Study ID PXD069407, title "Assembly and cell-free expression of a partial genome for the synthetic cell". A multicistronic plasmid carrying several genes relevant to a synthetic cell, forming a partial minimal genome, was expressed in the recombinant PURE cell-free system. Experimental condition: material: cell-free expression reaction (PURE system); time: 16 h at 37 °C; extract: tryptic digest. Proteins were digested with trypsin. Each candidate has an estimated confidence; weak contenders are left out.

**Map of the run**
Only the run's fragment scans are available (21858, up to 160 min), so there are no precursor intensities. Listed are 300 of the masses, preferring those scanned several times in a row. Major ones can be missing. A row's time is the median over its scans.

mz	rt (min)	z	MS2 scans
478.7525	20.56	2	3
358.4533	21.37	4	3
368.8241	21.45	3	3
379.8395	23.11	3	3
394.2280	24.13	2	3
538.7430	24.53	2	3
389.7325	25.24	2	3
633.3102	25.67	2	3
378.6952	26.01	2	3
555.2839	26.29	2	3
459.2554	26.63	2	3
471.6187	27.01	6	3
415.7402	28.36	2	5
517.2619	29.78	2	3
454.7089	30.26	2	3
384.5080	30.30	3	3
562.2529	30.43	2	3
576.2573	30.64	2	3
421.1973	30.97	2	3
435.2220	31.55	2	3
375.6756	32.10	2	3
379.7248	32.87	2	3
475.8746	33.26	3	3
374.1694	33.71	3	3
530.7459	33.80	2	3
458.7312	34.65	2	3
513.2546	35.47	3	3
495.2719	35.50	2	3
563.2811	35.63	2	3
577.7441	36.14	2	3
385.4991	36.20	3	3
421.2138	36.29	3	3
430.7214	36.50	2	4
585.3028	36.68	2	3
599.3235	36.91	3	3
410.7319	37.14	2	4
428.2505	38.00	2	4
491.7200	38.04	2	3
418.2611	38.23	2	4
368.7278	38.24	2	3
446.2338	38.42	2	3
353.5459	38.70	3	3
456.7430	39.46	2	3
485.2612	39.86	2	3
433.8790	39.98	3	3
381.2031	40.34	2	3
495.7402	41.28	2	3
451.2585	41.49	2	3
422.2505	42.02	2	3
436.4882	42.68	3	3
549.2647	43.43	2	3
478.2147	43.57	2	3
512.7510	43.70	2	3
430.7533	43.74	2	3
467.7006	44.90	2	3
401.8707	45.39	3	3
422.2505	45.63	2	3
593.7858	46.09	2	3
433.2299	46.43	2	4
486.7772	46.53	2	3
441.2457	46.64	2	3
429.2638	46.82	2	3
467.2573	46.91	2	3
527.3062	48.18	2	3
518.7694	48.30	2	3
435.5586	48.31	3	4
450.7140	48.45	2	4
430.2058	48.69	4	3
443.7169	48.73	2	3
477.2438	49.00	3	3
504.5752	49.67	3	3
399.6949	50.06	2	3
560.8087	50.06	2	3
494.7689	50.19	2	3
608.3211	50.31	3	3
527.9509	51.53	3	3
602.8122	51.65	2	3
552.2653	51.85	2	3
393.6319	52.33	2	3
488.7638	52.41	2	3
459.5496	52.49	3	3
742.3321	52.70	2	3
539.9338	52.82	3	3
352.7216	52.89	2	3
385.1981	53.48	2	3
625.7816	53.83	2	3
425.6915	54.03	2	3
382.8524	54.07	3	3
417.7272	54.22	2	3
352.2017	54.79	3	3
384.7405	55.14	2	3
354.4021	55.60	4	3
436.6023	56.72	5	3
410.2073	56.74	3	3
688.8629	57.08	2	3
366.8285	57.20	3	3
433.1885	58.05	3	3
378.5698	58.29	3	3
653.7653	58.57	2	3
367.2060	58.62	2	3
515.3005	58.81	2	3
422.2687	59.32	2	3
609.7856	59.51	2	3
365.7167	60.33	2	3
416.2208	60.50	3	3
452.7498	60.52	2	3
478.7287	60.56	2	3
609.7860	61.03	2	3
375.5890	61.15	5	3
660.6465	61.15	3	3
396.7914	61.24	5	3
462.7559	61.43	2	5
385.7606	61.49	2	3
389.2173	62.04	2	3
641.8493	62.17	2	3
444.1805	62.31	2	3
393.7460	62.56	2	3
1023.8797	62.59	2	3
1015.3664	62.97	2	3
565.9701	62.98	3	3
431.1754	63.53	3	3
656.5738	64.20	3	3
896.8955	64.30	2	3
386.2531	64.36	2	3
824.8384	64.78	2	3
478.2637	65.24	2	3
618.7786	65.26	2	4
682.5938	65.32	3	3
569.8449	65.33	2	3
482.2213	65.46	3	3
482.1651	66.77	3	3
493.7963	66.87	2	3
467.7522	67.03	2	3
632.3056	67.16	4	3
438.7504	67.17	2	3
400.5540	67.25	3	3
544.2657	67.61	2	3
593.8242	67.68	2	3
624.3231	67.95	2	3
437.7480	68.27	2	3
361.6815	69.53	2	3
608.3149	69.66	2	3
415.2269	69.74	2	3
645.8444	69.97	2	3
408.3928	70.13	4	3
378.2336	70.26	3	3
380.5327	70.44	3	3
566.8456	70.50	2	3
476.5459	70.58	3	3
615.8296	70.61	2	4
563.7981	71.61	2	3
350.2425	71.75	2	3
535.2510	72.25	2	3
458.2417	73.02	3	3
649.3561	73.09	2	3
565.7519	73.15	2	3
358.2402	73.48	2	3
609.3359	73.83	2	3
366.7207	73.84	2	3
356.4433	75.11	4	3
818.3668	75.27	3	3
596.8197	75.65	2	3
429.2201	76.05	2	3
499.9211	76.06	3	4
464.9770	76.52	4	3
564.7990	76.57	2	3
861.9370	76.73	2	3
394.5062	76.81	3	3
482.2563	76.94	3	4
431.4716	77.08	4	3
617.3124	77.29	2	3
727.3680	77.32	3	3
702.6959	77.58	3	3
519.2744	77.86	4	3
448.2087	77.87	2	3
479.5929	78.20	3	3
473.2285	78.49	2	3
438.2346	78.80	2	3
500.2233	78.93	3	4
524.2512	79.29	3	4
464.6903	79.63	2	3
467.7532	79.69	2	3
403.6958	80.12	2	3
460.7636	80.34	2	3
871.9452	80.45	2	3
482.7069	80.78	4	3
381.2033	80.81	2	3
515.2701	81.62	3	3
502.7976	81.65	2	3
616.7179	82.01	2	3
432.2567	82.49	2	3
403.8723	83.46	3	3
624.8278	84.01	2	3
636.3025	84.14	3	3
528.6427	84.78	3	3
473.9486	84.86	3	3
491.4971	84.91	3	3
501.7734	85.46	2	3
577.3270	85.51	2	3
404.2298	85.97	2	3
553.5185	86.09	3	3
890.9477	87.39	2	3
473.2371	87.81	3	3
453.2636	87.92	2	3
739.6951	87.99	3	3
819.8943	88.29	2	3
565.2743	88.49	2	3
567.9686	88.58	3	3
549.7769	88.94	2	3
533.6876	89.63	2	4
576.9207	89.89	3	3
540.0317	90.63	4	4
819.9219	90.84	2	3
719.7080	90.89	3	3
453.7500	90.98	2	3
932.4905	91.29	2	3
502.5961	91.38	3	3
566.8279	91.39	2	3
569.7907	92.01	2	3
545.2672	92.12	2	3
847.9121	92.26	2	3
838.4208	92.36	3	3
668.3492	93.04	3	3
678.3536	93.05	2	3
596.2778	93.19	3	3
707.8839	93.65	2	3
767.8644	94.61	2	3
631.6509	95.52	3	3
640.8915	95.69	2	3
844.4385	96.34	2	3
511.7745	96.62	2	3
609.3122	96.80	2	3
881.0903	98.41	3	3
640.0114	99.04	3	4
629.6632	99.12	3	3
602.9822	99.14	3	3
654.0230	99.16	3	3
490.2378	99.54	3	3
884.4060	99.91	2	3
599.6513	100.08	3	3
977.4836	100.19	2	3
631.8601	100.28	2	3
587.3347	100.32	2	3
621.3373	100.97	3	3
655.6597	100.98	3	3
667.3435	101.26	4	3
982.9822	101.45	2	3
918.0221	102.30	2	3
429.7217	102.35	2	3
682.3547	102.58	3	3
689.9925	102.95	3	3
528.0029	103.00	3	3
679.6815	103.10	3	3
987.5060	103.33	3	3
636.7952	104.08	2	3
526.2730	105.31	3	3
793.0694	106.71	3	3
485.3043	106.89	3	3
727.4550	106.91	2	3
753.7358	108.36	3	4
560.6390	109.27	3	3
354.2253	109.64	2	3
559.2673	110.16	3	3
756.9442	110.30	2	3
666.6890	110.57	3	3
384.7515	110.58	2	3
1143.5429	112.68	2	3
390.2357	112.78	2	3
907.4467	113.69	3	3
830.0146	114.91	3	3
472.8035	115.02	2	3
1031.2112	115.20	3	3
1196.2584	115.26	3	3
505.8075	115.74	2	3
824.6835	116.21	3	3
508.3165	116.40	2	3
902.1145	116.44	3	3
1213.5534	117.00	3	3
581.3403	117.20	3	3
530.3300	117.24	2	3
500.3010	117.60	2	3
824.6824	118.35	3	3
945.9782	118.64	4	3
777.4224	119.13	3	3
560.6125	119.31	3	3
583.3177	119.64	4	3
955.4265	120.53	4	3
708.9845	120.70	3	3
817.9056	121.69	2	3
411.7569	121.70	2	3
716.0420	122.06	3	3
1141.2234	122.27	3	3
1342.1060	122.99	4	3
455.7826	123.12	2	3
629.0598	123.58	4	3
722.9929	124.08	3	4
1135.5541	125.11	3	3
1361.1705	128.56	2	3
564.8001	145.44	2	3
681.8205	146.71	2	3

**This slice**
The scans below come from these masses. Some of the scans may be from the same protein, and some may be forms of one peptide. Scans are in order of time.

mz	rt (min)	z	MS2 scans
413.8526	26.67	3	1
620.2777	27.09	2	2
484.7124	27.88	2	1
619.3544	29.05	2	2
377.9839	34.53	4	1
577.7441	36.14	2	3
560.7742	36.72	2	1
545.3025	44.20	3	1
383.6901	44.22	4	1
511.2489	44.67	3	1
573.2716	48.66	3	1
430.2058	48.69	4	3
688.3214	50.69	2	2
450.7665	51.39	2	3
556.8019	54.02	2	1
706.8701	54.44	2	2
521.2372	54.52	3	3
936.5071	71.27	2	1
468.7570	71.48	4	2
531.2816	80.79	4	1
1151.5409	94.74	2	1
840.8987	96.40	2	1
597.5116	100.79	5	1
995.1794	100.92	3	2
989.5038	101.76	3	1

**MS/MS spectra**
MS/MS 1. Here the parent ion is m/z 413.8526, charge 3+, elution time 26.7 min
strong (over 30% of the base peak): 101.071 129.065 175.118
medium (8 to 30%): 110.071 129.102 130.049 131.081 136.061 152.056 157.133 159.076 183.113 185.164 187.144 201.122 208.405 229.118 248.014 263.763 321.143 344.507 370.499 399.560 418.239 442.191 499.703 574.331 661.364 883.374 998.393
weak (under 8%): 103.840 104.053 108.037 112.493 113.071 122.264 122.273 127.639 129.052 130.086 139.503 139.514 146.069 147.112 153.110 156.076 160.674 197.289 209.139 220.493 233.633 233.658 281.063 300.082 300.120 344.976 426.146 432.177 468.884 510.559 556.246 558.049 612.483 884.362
Assigned peaks: y1 175.118; y3 418.239; y5 574.331; y6 661.364; y7 883.374; y7(2+) 442.191; y8 998.393; y8(2+) 499.703; y9(2+) 556.246; b2 129.065; a2 101.071
Assignment: GALDC(cys)SGVKDR
Assignment confidence: highly likely, 90%
Protein: Small ribosomal subunit protein uS12 (rpsL, P0A7S5, Escherichia coli)

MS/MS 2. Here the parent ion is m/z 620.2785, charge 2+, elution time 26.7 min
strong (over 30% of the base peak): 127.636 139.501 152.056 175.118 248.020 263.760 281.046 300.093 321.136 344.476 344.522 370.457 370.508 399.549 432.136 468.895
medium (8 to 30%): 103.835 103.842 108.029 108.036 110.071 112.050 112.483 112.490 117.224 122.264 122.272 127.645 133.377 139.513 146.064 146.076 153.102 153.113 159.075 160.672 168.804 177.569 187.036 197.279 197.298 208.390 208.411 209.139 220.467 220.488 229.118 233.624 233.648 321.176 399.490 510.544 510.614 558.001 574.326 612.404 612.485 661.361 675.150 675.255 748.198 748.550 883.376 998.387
Assigned peaks: y1 175.118; y5 574.326; y6 661.361; y7 883.376; y8 998.387
Assignment: GALDC(cys)SGVKDR
Assignment confidence: about even, 40%
Lower-ranked matches: something else - about even, 60%
Protein: Small ribosomal subunit protein uS12 (rpsL, P0A7S5, Escherichia coli), if the peptide is right

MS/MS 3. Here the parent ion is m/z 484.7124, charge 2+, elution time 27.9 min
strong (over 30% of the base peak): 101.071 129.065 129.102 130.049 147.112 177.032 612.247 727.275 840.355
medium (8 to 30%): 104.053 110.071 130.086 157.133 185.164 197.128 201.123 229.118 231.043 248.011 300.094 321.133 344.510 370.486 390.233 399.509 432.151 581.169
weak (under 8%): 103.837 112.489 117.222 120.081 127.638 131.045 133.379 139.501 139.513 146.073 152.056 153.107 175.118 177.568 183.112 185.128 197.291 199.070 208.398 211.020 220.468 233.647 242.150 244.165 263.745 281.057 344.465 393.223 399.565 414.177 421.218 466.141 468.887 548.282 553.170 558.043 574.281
Compared with scan 1, the neutral mass is about 271.13 Da lighter. Recurring here: scan 1's b2. Shifted by that mass: that scan's y3 to 147.112 (y1 here), y6 to 390.233 (y4 here), y7 to 612.247 (y5 here), y8 to 727.275 (y6 here).
Assigned peaks: y1 147.112; y4 390.233; y5 612.247; y6 727.275; y7 840.355; b2 129.065; b3 242.150; y1-H2O 129.102; y1-NH3 130.086; a2 101.071; AL-CO internal 157.133; AL internal 185.128; LD-CO internal 201.123; LD internal 229.118; C(cys)SGV internal 466.141
Assignment: GALDC(cys)SGVK
Assignment confidence: highly likely, 90%
Protein: Small ribosomal subunit protein uS12 (rpsL, P0A7S5, Escherichia coli)

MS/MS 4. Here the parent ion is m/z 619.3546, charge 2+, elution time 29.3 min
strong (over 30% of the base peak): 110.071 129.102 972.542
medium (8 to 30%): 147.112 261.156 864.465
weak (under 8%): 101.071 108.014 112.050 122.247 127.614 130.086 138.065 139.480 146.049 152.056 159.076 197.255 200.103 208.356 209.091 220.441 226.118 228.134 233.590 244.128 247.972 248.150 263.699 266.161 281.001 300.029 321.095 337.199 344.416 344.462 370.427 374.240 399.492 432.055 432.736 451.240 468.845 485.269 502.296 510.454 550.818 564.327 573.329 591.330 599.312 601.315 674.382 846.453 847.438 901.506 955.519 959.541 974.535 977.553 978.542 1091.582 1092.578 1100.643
Assigned peaks: y1 147.112; y2 261.156; y3 374.240; y4 502.296; y5 573.329; y6 674.382; y8 901.506; y9 972.542; y10 1100.643; y10(2+) 550.818; b2 266.161; b3 337.199; b4 451.240; b5 564.327; b8 864.465; b8(2+) 432.736; b9 977.553; b10 1091.582; y1-H2O 129.102; y1-NH3 130.086; y2-NH3 244.128; y4-NH3 485.269; y9-NH3 955.519; b2-H2O 248.150; b8-H2O 846.453; b8-NH3 847.438; b9-H2O 959.541; AQ internal 200.103; NL internal 228.134; imm. Q 101.071; imm. H 110.071
Assignment: HKANLTAQINK
Assignment confidence: almost certain, 99%
Protein: Small ribosomal subunit protein bS20 (rpsT, P0A7U9, Escherichia coli)

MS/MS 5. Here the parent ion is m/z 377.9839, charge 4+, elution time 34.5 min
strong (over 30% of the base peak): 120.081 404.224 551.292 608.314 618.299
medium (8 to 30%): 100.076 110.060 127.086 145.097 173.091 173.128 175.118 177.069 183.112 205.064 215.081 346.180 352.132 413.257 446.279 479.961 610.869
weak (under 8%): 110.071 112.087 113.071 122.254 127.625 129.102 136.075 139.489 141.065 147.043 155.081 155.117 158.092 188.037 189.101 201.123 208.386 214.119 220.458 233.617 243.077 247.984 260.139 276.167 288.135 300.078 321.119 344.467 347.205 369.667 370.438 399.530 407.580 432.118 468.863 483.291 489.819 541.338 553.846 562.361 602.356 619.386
Assigned peaks: y1 175.118; y9(2+) 562.361; y10(2+) 619.386; y10(3+) 413.257; y11(3+) 446.279; y12(3+) 479.961; b2 173.091; y1-NH3 158.092; y8-NH3(2+) 489.819; y9-NH3(2+) 553.846; y10-NH3(2+) 610.869; b2-H2O 155.081; a2 145.097; imm. R-NH3 112.087
Assignment: ATVNQLVRKPRAR
Assignment confidence: highly likely, 90%
Protein: Small ribosomal subunit protein uS12 (rpsL, P0A7S5, Escherichia coli)
Likely co-fragmented peptide: M(ox)GFGATR (2+), giving b2 205.064; y2 276.167; y3 347.205; b3 352.132; y4 404.224; y5 551.292; y6 608.314

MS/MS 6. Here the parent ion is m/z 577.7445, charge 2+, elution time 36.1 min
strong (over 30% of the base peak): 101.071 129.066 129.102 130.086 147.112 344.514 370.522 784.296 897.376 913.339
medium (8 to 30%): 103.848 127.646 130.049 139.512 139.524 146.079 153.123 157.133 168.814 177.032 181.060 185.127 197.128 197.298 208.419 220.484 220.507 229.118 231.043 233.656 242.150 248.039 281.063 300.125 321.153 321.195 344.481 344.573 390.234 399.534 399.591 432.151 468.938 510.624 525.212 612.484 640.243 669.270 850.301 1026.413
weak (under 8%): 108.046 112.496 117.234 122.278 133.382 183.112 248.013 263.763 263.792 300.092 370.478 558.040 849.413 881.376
Relative to scan 3, this peptide measures about 186.06 Da heavier. Recurring here: scan 3's b2, b3, y1 and y4. Moved by the same mass: that scan's y6 to 913.339, y7 to 1026.413.
Assigned peaks: y1 147.112; y4 390.234; y6 913.339; y7 1026.413; b2 129.066; b3 242.150; y1-H2O 129.102; y1-NH3 130.086; a2 101.071
Assignment: GALDC(gsh)SGVK
Assignment confidence: highly likely, 85%
Lower-ranked matches: something else - less likely, 15%
Protein: Small ribosomal subunit protein uS12 (rpsL, P0A7S5, Escherichia coli)

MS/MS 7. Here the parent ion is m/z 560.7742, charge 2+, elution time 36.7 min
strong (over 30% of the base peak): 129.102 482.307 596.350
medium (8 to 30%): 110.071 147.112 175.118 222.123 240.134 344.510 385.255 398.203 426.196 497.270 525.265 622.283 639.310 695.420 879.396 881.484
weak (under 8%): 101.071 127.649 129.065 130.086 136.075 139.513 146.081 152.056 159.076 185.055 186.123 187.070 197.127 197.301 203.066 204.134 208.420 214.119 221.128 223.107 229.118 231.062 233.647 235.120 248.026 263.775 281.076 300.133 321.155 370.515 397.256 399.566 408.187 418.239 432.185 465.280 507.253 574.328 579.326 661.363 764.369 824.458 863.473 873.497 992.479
Relative to scan 1, the neutral mass is about 119.00 Da lighter. Shared peaks include scan 1's b2, y1, y3, y5 and y6. Shifted by that mass: that scan's y7 to 764.369, y8 to 879.396.
Assigned peaks: y1 175.118; y3 418.239; y5 574.328; y6 661.363; y7 764.369; y8 879.396; y9 992.479; b2 129.065; a2 101.071
Assignment: GALDCSGVKDR
Assignment confidence: highly likely, 90%
Protein: Small ribosomal subunit protein uS12 (rpsL, P0A7S5, Escherichia coli)

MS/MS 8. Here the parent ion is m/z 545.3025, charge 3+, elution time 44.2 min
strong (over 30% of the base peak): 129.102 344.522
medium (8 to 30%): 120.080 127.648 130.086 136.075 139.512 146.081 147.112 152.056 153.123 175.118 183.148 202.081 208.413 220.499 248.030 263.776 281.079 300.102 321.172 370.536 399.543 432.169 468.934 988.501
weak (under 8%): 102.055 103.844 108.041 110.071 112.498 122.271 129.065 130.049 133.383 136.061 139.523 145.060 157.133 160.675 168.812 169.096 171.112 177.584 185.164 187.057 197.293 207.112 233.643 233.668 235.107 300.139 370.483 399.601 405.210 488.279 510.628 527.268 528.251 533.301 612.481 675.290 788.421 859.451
Assigned peaks: y1 147.112; y5 488.279; y8 788.421; y9 859.451; y10 988.501; b5 533.301; y1-H2O 129.102; y1-NH3 130.086; imm. E 102.055; imm. Y 136.075
Assignment: KVYAAIEAGDKAAAQK
Assignment confidence: highly likely, 90%
Protein: Small ribosomal subunit protein bS20 (rpsT, P0A7U9, Escherichia coli)

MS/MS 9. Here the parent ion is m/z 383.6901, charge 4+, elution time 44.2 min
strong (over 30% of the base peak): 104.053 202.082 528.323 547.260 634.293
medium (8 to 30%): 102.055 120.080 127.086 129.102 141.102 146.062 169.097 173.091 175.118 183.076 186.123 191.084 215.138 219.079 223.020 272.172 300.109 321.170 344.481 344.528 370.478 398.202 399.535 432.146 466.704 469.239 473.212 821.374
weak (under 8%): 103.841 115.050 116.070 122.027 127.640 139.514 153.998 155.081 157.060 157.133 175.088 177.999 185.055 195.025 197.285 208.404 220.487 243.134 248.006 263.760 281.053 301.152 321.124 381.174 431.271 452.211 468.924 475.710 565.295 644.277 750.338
Assigned peaks: y1 175.118; y3 431.271; y4 528.323; y5 750.338; y6 821.374; y7(2+) 475.710; b2 202.082; b3 301.152; b4 398.202; b5 469.239; y7-H2O(2+) 466.704; b2-NH3 185.055; b4-NH3 381.174; b5-NH3 452.211; b6-NH3 565.295; imm. E 102.055
Assignment: SNVPALEAC(cys)PQKR
Assignment confidence: highly likely, 90%
Protein: Small ribosomal subunit protein uS12 (rpsL, P0A7S5, Escherichia coli)

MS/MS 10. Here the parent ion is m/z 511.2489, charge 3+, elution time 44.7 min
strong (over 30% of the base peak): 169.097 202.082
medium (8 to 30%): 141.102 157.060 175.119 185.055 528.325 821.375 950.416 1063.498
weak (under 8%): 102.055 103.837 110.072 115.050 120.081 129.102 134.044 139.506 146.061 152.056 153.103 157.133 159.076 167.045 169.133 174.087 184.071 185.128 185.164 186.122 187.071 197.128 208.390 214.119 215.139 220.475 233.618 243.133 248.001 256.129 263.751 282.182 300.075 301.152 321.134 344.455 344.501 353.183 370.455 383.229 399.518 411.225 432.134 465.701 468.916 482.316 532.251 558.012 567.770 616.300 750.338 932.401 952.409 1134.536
Same neutral mass as scan 9, at another charge and at about the same time. The peaks in common include that scan's b2, b3, y1, y4, y5 and y6.
Assigned peaks: y1 175.119; y4 528.325; y5 750.338; y6 821.375; y7 950.416; y8 1063.498; y8(2+) 532.251; y9 1134.536; y9(2+) 567.770; y10(2+) 616.300; b2 202.082; b3 301.152; y7-H2O 932.401; b2-H2O 184.071; b2-NH3 185.055; a2 174.087; PA-CO internal 141.102; AL-CO internal 157.133; PA internal 169.097; VP-CO internal 169.133; AL internal 185.128; NV-CO internal 186.122; VP internal 197.128; NV internal 214.119; LE-CO internal 215.139; LE internal 243.133; PAL internal 282.182; PALE internal 411.225; imm. E 102.055
Assignment: SNVPALEAC(cys)PQKR
Assignment confidence: highly likely, 90%
Protein: Small ribosomal subunit protein uS12 (rpsL, P0A7S5, Escherichia coli)

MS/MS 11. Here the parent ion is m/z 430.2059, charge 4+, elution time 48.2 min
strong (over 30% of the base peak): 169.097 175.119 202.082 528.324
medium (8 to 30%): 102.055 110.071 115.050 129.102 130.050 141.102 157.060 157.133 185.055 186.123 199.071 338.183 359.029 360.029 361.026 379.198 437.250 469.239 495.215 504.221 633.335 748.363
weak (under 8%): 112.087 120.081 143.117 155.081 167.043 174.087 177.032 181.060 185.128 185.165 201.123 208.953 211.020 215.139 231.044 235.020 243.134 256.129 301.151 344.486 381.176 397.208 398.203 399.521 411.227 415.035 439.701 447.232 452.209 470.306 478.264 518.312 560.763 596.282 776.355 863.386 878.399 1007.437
Relative to scan 9, the neutral mass is about 186.06 Da heavier. Shared peaks include scan 9's b2, b3, b4, b5, y1 and y4. Moved by the same mass: scan 9's y6 to 1007.437.
Assigned peaks: y1 175.119; y4 528.324; y6 1007.437; y6(2+) 504.221; b2 202.082; b3 301.151; b4 398.203; b5 469.239; b2-NH3 185.055; b4-NH3 381.176; b5-NH3 452.209; a2 174.087; imm. E 102.055; imm. R-NH3 112.087
Assignment: SNVPALEAC(gsh)PQKR
Assignment confidence: highly likely, 90%
Protein: Small ribosomal subunit protein uS12 (rpsL, P0A7S5, Escherichia coli)

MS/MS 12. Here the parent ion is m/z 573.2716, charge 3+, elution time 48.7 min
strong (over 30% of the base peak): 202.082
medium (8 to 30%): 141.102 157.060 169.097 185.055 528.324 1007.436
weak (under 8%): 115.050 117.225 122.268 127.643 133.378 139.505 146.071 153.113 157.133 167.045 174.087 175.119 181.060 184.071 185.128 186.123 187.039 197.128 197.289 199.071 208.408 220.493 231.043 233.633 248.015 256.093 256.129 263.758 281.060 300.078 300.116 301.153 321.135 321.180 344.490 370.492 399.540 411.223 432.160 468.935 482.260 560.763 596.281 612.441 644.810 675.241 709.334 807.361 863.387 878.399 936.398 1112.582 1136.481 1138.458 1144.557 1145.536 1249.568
The same neutral mass as scan 11, in a different charge state and at about the same time. The peaks in common include scan 11's b2, b3, y1, y4 and y6.
Assigned peaks: y1 175.119; y4 528.324; y5 936.398; y6 1007.436; y7 1136.481; y8 1249.568; y10(2+) 709.334; b2 202.082; b3 301.153; y12-NH3(2+) 807.361; b2-H2O 184.071; b2-NH3 185.055; a2 174.087; PA-CO internal 141.102; AL-CO internal 157.133; PA internal 169.097; AL internal 185.128; VP internal 197.128; PALE internal 411.223; PALEA internal 482.260
Assignment: SNVPALEAC(gsh)PQKR
Assignment confidence: highly likely, 90%
Protein: Small ribosomal subunit protein uS12 (rpsL, P0A7S5, Escherichia coli)

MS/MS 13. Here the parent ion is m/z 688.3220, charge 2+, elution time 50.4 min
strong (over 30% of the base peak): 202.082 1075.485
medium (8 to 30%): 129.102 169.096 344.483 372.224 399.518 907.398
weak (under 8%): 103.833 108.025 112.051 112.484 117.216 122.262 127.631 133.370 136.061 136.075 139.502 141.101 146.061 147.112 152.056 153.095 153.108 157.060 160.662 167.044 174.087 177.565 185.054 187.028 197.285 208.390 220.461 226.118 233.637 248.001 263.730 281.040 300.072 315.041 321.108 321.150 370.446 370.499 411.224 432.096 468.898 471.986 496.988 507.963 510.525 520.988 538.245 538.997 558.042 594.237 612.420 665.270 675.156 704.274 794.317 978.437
Relative to scan 10, the neutral mass is about 156.10 Da lighter. Shared peaks include that scan's b2. Moved by the same mass: that scan's y4 to 372.224 (y3 here), y5 to 594.237 (y4 here), y6 to 665.270 (y5 here), y7 to 794.317 (y6 here), y8 to 907.398 (y7 here).
Assigned peaks: y1 147.112; y3 372.224; y4 594.237; y5 665.270; y6 794.317; y7 907.398; y8 978.437; y9 1075.485; y9(2+) 538.245; b2 202.082; y1-H2O 129.102; b2-NH3 185.054; a2 174.087; PA-CO internal 141.101; PA internal 169.096; PQ internal 226.118; PALE internal 411.224; PALEAC(cys) internal 704.274
Assignment: SNVPALEAC(cys)PQK
Assignment confidence: highly likely, 90%
Protein: Small ribosomal subunit protein uS12 (rpsL, P0A7S5, Escherichia coli)

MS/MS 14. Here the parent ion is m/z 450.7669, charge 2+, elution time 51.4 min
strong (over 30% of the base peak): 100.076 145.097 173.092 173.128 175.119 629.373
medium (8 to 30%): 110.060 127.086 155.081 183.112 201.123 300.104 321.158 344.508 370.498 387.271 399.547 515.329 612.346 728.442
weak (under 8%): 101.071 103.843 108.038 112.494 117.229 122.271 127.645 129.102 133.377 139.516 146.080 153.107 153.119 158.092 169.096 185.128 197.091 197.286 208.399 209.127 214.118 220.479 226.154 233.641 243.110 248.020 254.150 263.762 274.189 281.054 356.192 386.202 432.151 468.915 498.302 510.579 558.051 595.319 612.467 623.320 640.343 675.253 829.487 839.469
Assigned peaks: y1 175.119; y2 274.189; y3 387.271; y4 515.329; y5 629.373; y6 728.442; y7 829.487; b2 173.092; b4 386.202; y1-NH3 158.092; y4-NH3 498.302; y5-NH3 612.346; b2-H2O 155.081; b3-H2O 254.150; a2 145.097; TV-CO internal 173.128; TV-H2O internal 183.112; TV internal 201.123; VN internal 214.118; NQ internal 243.110; NQL internal 356.192; imm. Q 101.071
Assignment: ATVNQLVR
Assignment confidence: almost certain, 99%
Protein: Small ribosomal subunit protein uS12 (rpsL, P0A7S5, Escherichia coli)

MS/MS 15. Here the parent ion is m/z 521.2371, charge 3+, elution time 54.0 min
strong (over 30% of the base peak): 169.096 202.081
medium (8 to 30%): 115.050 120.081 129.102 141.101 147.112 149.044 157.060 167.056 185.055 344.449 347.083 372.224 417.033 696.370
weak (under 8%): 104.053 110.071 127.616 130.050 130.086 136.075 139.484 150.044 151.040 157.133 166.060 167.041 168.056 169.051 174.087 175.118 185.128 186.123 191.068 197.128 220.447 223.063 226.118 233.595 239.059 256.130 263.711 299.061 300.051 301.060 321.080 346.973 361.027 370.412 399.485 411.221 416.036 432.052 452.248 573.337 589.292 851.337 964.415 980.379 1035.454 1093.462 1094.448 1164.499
Relative to scan 12, this peptide measures about 156.10 Da lighter. Recurring here: scan 12's b2. Moved by the same mass: scan 12's y4 to 372.224 (y3 here), y6 to 851.337 (y5 here), y7 to 980.379 (y6 here), y8 to 1093.462 (y7 here).
Assigned peaks: y1 147.112; y3 372.224; y5 851.337; y6 980.379; y7 1093.462; y8 1164.499; b2 202.081; y1-H2O 129.102; y1-NH3 130.086; b2-NH3 185.055; a2 174.087; PALE internal 411.221
Assignment: SNVPALEAC(gsh)PQK
Assignment confidence: highly likely, 85%
Lower-ranked matches: something else - less likely, 15%
Protein: Small ribosomal subunit protein uS12 (rpsL, P0A7S5, Escherichia coli)

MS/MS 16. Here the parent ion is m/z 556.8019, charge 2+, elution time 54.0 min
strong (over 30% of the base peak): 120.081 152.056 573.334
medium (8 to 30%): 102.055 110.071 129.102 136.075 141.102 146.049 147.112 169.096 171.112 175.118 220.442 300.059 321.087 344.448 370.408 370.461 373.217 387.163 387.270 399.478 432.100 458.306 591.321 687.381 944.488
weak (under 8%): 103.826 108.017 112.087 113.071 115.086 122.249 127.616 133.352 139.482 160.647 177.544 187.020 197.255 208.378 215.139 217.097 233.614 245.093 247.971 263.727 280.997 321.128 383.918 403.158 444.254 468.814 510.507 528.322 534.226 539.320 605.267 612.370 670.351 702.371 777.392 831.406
Assigned peaks: y1 175.118; y4 528.322; y6 702.371; y7 831.406; y8 944.488; b2 169.096; a2 141.102; imm. E 102.055; imm. R-NH3 112.087
Assignment: PALEACPQKR
Assignment confidence: more likely than not, 75%
Lower-ranked matches: something else - less likely, 25%
Protein: Small ribosomal subunit protein uS12 (rpsL, P0A7S5, Escherichia coli), if the peptide is right

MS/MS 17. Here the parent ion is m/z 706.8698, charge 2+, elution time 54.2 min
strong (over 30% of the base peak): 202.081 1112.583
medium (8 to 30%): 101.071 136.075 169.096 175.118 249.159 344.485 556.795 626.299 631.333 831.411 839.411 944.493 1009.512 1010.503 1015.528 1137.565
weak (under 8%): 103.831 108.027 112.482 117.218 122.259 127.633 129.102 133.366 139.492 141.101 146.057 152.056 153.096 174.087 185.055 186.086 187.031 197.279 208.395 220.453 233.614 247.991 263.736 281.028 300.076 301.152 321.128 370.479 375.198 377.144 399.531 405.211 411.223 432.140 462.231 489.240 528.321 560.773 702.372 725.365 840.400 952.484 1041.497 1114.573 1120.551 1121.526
Against scan 10, the neutral mass is about 119.00 Da lighter. The peaks in common include scan 10's b2, b3, y1 and y4. Moved by the same mass: that scan's y5 to 631.333, y6 to 702.372, y7 to 831.411, y8 to 944.493, y9 to 1015.528.
Assigned peaks: y1 175.118; y4 528.321; y5 631.333; y6 702.372; y7 831.411; y8 944.493; y9 1015.528; y10 1112.583; y10(2+) 556.795; b2 202.081; b3 301.152; b2-NH3 185.055; a2 174.087; PA-CO internal 141.101; PA internal 169.096; PALE internal 411.223; imm. Q 101.071
Assignment: SNVPALEACPQKR
Assignment confidence: almost certain, 99%
Protein: Small ribosomal subunit protein uS12 (rpsL, P0A7S5, Escherichia coli)
Likely co-fragmented peptide: LYQGINVHNAER (2+), giving y3 375.198; b3 405.211; b4 462.231; y4 489.240; y5 626.299; y6 725.365; y7 839.411; y9 1009.512; y10 1137.565

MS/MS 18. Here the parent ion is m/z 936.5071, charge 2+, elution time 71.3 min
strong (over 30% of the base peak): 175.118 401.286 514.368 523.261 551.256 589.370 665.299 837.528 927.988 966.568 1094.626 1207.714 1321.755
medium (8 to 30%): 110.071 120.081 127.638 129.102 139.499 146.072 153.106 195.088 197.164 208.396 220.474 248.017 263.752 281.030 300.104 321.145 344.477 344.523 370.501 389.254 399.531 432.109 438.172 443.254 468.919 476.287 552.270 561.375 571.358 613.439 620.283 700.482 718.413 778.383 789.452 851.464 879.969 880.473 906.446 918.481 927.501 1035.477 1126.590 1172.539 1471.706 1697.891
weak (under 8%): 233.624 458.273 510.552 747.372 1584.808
Assigned peaks: y1 175.118; y3 401.286; y4 514.368; y5 613.439; y7 837.528; y8 966.568; y9 1094.626; y10 1207.714; y11 1321.755; y15(2+) 851.464; y16(2+) 879.969; b6 551.256; b7 665.299; b8 778.383; b9 906.446; b10 1035.477; b11 1172.539; b15 1584.808; b16 1697.891; a6 523.261; parent-H2O(2+) 927.501; parent-NH3(2+) 927.988; GH internal 195.088; EGHN internal 438.172; imm. H 110.071; y16(2+) 13C 880.473
Assignment: IGGEGHNLQEHSVILIR
Assignment confidence: almost certain, 99%
Protein: Small ribosomal subunit protein uS12 (rpsL, P0A7S5, Escherichia coli)

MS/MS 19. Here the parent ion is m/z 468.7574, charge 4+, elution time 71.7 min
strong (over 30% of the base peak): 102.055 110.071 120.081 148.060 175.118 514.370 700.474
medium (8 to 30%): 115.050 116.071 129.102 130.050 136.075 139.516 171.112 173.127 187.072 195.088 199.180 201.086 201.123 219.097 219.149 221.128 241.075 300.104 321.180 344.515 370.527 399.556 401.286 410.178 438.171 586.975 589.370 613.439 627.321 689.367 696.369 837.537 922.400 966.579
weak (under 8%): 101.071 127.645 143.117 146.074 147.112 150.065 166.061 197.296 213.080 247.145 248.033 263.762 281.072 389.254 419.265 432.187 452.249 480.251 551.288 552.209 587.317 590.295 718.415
The same neutral mass as scan 18, at another charge and at about the same time. Shared peaks include that scan's y1, y3, y4, y5, y7 and y8.
Assigned peaks: y1 175.118; y3 401.286; y4 514.370; y5 613.439; y6 700.474; y7 837.537; y7(2+) 419.265; y8 966.579; y16(3+) 586.975; b2 171.112; a2 143.117; EGHN internal 438.171; imm. Q 101.071; imm. E 102.055; imm. H 110.071
Assignment: IGGEGHNLQEHSVILIR
Assignment confidence: almost certain, 99%
Protein: Small ribosomal subunit protein uS12 (rpsL, P0A7S5, Escherichia coli)

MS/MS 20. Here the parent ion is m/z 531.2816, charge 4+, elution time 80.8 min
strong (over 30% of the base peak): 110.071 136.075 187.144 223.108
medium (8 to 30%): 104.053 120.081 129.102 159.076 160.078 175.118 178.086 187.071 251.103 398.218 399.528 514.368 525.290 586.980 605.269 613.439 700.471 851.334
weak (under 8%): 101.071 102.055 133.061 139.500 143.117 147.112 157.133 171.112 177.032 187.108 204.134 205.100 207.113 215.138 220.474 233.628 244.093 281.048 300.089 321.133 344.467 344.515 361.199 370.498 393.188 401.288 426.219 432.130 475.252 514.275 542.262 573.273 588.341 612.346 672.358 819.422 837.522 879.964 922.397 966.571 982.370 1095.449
Against scan 19, this peptide measures about 250.10 Da heavier. Shared peaks include that scan's y1, y3, y4, y5, y6, y7, y8 and y16(3+).
Assigned peaks: y1 175.118; y3 401.288; y4 514.368; y5 613.439; y6 700.471; y7 837.522; y8 966.571; y16(2+) 879.964; y16(3+) 586.980; b2 251.103; a2 223.108; GGE internal 244.093; imm. Q 101.071; imm. E 102.055; imm. H 110.071; imm. Y 136.075
Assignment: SYIGGEGHNLQEHSVILIR
Assignment confidence: almost certain, 99%
Protein: Small ribosomal subunit protein uS12 (rpsL, P0A7S5, Escherichia coli)

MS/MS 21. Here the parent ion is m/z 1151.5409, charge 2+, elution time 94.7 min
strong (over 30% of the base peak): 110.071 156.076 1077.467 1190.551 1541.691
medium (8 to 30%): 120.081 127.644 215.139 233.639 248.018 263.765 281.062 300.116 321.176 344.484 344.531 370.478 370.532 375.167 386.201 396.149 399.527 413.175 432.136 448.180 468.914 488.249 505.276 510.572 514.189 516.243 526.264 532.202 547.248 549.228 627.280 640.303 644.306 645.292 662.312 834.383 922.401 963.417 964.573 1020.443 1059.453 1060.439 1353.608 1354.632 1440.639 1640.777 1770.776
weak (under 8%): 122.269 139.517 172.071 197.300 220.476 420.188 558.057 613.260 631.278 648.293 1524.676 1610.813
Assigned peaks: y1 156.076; y3 413.175; y4 526.264; y5 640.303; y7 834.383; y8 963.417; y9 1020.443; y10 1077.467; y11 1190.551; y12 1353.608; y13 1440.639; y14 1541.691; y15 1640.777; b2 215.139; b4 386.201; b6 662.312; y3-NH3 396.149; y10-H2O 1059.453; y10-NH3 1060.439; y14-NH3 1524.676; b5-NH3 516.243; b6-H2O 644.306; b6-NH3 645.292; NG internal 172.071; TNGF internal 420.188; NGFE internal 448.180; imm. H 110.071; imm. F 120.081
Assignment: LTNGFEVTSYIGGEGHNLQEH
Assignment confidence: almost certain, 99%
Protein: Small ribosomal subunit protein uS12 (rpsL, P0A7S5, Escherichia coli)

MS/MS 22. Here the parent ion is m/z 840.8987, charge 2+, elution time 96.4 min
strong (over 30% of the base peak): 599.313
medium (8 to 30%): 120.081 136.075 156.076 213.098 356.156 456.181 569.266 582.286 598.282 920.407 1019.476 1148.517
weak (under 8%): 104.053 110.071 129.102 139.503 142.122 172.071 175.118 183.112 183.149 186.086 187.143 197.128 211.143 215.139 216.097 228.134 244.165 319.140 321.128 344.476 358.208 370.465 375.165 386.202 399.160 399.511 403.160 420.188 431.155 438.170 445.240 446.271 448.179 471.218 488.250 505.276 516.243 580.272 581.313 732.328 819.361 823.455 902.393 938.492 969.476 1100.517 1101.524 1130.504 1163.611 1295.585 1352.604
Against scan 21, this peptide measures about 621.28 Da lighter. Recurring here: scan 21's b2, b4 and y1. Moved by the same mass: that scan's y7 to 213.098 (y2 here), y9 to 399.160 (y4 here), y10 to 456.181 (y5 here), y11 to 569.266 (y6 here), y12 to 732.328 (y7 here).
Assigned peaks: y1 156.076; y2 213.098; y4 399.160; y5 456.181; y6 569.266; y7 732.328; y8 819.361; y9 920.407; y10 1019.476; y11 1148.517; y12 1295.585; y13 1352.604; b2 215.139; b4 386.202; y5-H2O 438.170; y9-H2O 902.393; y11-H2O 1130.504; b2-H2O 197.128; b5-NH3 516.243; a2 187.143; a4 358.208; NG internal 172.071; TN internal 216.097; IGG internal 228.134; NGF internal 319.140; TNGF internal 420.188; NGFE internal 448.179; imm. H 110.071; imm. F 120.081; imm. Y 136.075
Assignment: LTNGFEVTSYIGGEGH
Assignment confidence: almost certain, 99%
Protein: Small ribosomal subunit protein uS12 (rpsL, P0A7S5, Escherichia coli)

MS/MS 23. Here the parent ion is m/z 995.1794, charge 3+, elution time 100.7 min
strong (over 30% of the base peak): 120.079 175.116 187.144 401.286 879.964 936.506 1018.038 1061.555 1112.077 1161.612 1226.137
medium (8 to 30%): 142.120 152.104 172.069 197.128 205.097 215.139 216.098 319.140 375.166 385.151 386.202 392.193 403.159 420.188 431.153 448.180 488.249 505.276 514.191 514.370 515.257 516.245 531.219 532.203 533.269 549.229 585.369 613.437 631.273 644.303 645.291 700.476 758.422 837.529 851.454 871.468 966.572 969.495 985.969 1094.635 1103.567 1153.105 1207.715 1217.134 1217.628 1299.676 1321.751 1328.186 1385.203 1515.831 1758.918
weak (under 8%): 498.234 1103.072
Relative to scan 21, the neutral mass is about 681.45 Da heavier. Shared peaks include that scan's b2 and b4. Moved by the same mass: scan 21's y1 to 837.529 (y7 here), y3 to 1094.635 (y9 here), y4 to 1207.715 (y10 here), y5 to 1321.751 (y11 here), y7 to 1515.831 (y13 here).
Assigned peaks: y1 175.116; y3 401.286; y4 514.370; y5 613.437; y6 700.476; y7 837.529; y8 966.572; y9 1094.635; y10 1207.715; y11 1321.751; y13 1515.831; y13(2+) 758.422; y15(2+) 851.454; y16 1758.918; y16(2+) 879.964; y17(2+) 936.506; y18(2+) 1018.038; y19(2+) 1061.555; y20(2+) 1112.077; y21(2+) 1161.612; y22(2+) 1226.137; y23(2+) 1299.676; y24(2+) 1328.186; y25(2+) 1385.203; b2 215.139; b4 386.202; b5 533.269; y20-H2O(2+) 1103.072; y20-NH3(2+) 1103.567; y21-NH3(2+) 1153.105; y22-H2O(2+) 1217.134; y22-NH3(2+) 1217.628; b2-H2O 197.128; b5-H2O 515.257; b5-NH3 516.245; b6-H2O 644.303; b6-NH3 645.291; a2 187.144; a5 505.276; GF internal 205.097; TN internal 216.098; NGF internal 319.140; TNGF internal 420.188; NGFE internal 448.180; imm. F 120.079
Assignment: LTNGFEVTSYIGGEGHNLQEHSVILIR
Assignment confidence: almost certain, 99%
Protein: Small ribosomal subunit protein uS12 (rpsL, P0A7S5, Escherichia coli)

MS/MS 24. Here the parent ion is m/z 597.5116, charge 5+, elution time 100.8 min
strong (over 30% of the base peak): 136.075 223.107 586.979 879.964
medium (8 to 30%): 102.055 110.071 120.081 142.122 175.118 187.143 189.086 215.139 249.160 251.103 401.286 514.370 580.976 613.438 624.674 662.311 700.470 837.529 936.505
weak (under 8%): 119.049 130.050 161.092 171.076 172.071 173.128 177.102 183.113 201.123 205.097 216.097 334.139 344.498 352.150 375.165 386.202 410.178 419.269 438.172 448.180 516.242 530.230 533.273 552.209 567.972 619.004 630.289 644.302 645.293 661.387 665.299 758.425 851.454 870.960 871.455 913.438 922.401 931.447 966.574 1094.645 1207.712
The same neutral mass as scan 23, at another charge and at about the same time. The peaks in common include that scan's y6, y7, y8, y10, y13(2+), y15(2+), y16(2+) and y17(2+).
Assigned peaks: y1 175.118; y3 401.286; y4 514.370; y5 613.438; y6 700.470; y7 837.529; y7(2+) 419.269; y8 966.574; y10 1207.712; y11(2+) 661.387; y13(2+) 758.425; y15(2+) 851.454; y15(3+) 567.972; y16(2+) 879.964; y16(3+) 586.979; y17(2+) 936.505; y17(3+) 624.674; b2 215.139; b4 386.202; b5 533.273; b6 662.311; y16-H2O(2+) 870.960; y16-NH3(2+) 871.455; b5-NH3 516.242; b6-H2O 644.302; b6-NH3 645.293; b9-H2O 931.447; a2 187.143; TS-CO internal 161.092; TS-H2O internal 171.076; NG internal 172.071; VT-CO internal 173.128; GF-CO internal 177.102; VT-H2O internal 183.113; TS internal 189.086; VT internal 201.123; GF internal 205.097; TN internal 216.097; SY-CO internal 223.107; SY internal 251.103; GFE internal 334.139; TSY internal 352.150; EGHN internal 438.172; NGFE internal 448.180; imm. E 102.055; imm. H 110.071; imm. F 120.081; imm. Y 136.075
Assignment: LTNGFEVTSYIGGEGHNLQEHSVILIR
Assignment confidence: almost certain, 99%
Protein: Small ribosomal subunit protein uS12 (rpsL, P0A7S5, Escherichia coli)

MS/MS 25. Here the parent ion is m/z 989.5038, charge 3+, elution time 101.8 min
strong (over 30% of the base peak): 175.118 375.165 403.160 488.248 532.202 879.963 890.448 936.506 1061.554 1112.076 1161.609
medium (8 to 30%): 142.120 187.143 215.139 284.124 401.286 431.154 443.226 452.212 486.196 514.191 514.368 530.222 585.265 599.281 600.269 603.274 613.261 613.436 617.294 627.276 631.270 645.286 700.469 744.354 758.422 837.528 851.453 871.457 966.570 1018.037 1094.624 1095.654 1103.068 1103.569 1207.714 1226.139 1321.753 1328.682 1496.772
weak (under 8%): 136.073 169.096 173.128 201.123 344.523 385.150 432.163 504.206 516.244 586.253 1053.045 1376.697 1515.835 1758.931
Compared with scan 23, the neutral mass is about 17.03 Da lighter. The peaks in common include scan 23's y16, y16(2+), y17(2+), y18(2+), y19(2+), y20(2+), y21(2+) and y22(2+). Shifted by that mass: that scan's b5 to 516.244.
Assigned peaks: y1 175.118; y3 401.286; y4 514.368; y5 613.436; y6 700.469; y7 837.528; y8 966.570; y9 1094.624; y10 1207.714; y11 1321.753; y13 1515.835; y13(2+) 758.422; y15(2+) 851.453; y16 1758.931; y16(2+) 879.963; y17(2+) 936.506; y18(2+) 1018.037; y19(2+) 1061.554; y20(2+) 1112.076; y21(2+) 1161.609; y22(2+) 1226.139; b2 215.139; b5 516.244; b6 645.286; b7 744.354; y16-NH3(2+) 871.457; y19-NH3(2+) 1053.045; y20-H2O(2+) 1103.068; y20-NH3(2+) 1103.569; b6-H2O 627.276; a2 187.143; a5 488.248; a6 617.294; VT-CO internal 173.128; VT internal 201.123; TN(-nh3)GF internal 403.160; N(-nh3)GFE internal 431.154; imm. Y 136.073
Assignment: LTN(-nh3)GFEVTSYIGGEGHNLQEHSVILIR
Assignment confidence: more likely than not, 70%
Lower-ranked matches: something else - less likely, 30%
Protein: Small ribosomal subunit protein uS12 (rpsL, P0A7S5, Escherichia coli), if the peptide is right

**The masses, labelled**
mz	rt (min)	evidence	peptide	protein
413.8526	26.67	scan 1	GALDC(cys)SGVKDR	rpsL
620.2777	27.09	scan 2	GALDC(cys)SGVKDR (only a guess)	rpsL, if the peptide is right
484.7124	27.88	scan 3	GALDC(cys)SGVK	rpsL
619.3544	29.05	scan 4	HKANLTAQINK	rpsT
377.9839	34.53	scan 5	ATVNQLVRKPRAR	rpsL
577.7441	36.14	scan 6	GALDC(gsh)SGVK	rpsL
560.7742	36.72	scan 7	GALDCSGVKDR	rpsL
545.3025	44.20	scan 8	KVYAAIEAGDKAAAQK	rpsT
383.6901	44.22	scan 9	SNVPALEAC(cys)PQKR	rpsL
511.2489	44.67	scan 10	SNVPALEAC(cys)PQKR	rpsL
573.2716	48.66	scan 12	SNVPALEAC(gsh)PQKR	rpsL
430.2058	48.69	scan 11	SNVPALEAC(gsh)PQKR	rpsL
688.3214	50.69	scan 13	SNVPALEAC(cys)PQK	rpsL
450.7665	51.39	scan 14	ATVNQLVR	rpsL
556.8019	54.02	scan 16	PALEACPQKR (uncertain)	rpsL, if the peptide is right
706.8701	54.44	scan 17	SNVPALEACPQKR	rpsL
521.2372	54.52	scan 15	SNVPALEAC(gsh)PQK	rpsL
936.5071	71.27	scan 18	IGGEGHNLQEHSVILIR	rpsL
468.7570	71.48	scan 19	IGGEGHNLQEHSVILIR	rpsL
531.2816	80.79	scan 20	SYIGGEGHNLQEHSVILIR	rpsL
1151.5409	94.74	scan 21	LTNGFEVTSYIGGEGHNLQEH	rpsL
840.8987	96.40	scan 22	LTNGFEVTSYIGGEGH	rpsL
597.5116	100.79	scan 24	LTNGFEVTSYIGGEGHNLQEHSVILIR	rpsL
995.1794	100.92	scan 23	LTNGFEVTSYIGGEGHNLQEHSVILIR	rpsL
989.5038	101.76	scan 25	LTN(-nh3)GFEVTSYIGGEGHNLQEHSVILIR (uncertain)	rpsL, if the peptide is right

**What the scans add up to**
- Scans 1, 3, 5, 6, 7, 9, 10, 11, 12, 13, 14, 15, 17, 18, 19, 20, 21, 22, 23 and 24: 11 peptides of Small ribosomal subunit protein uS12 (rpsL, P0A7S5, Escherichia coli). These scans cover residues 2-14, 19-31, 57-83 and 100-110 of its 124 residues. Scans 2, 16 and 25 may belong here too.
- Scans 4 and 8: 2 peptides of Small ribosomal subunit protein bS20 (rpsT, P0A7U9, Escherichia coli). These scans cover residues 34-49 and 75-85 of its 87 residues.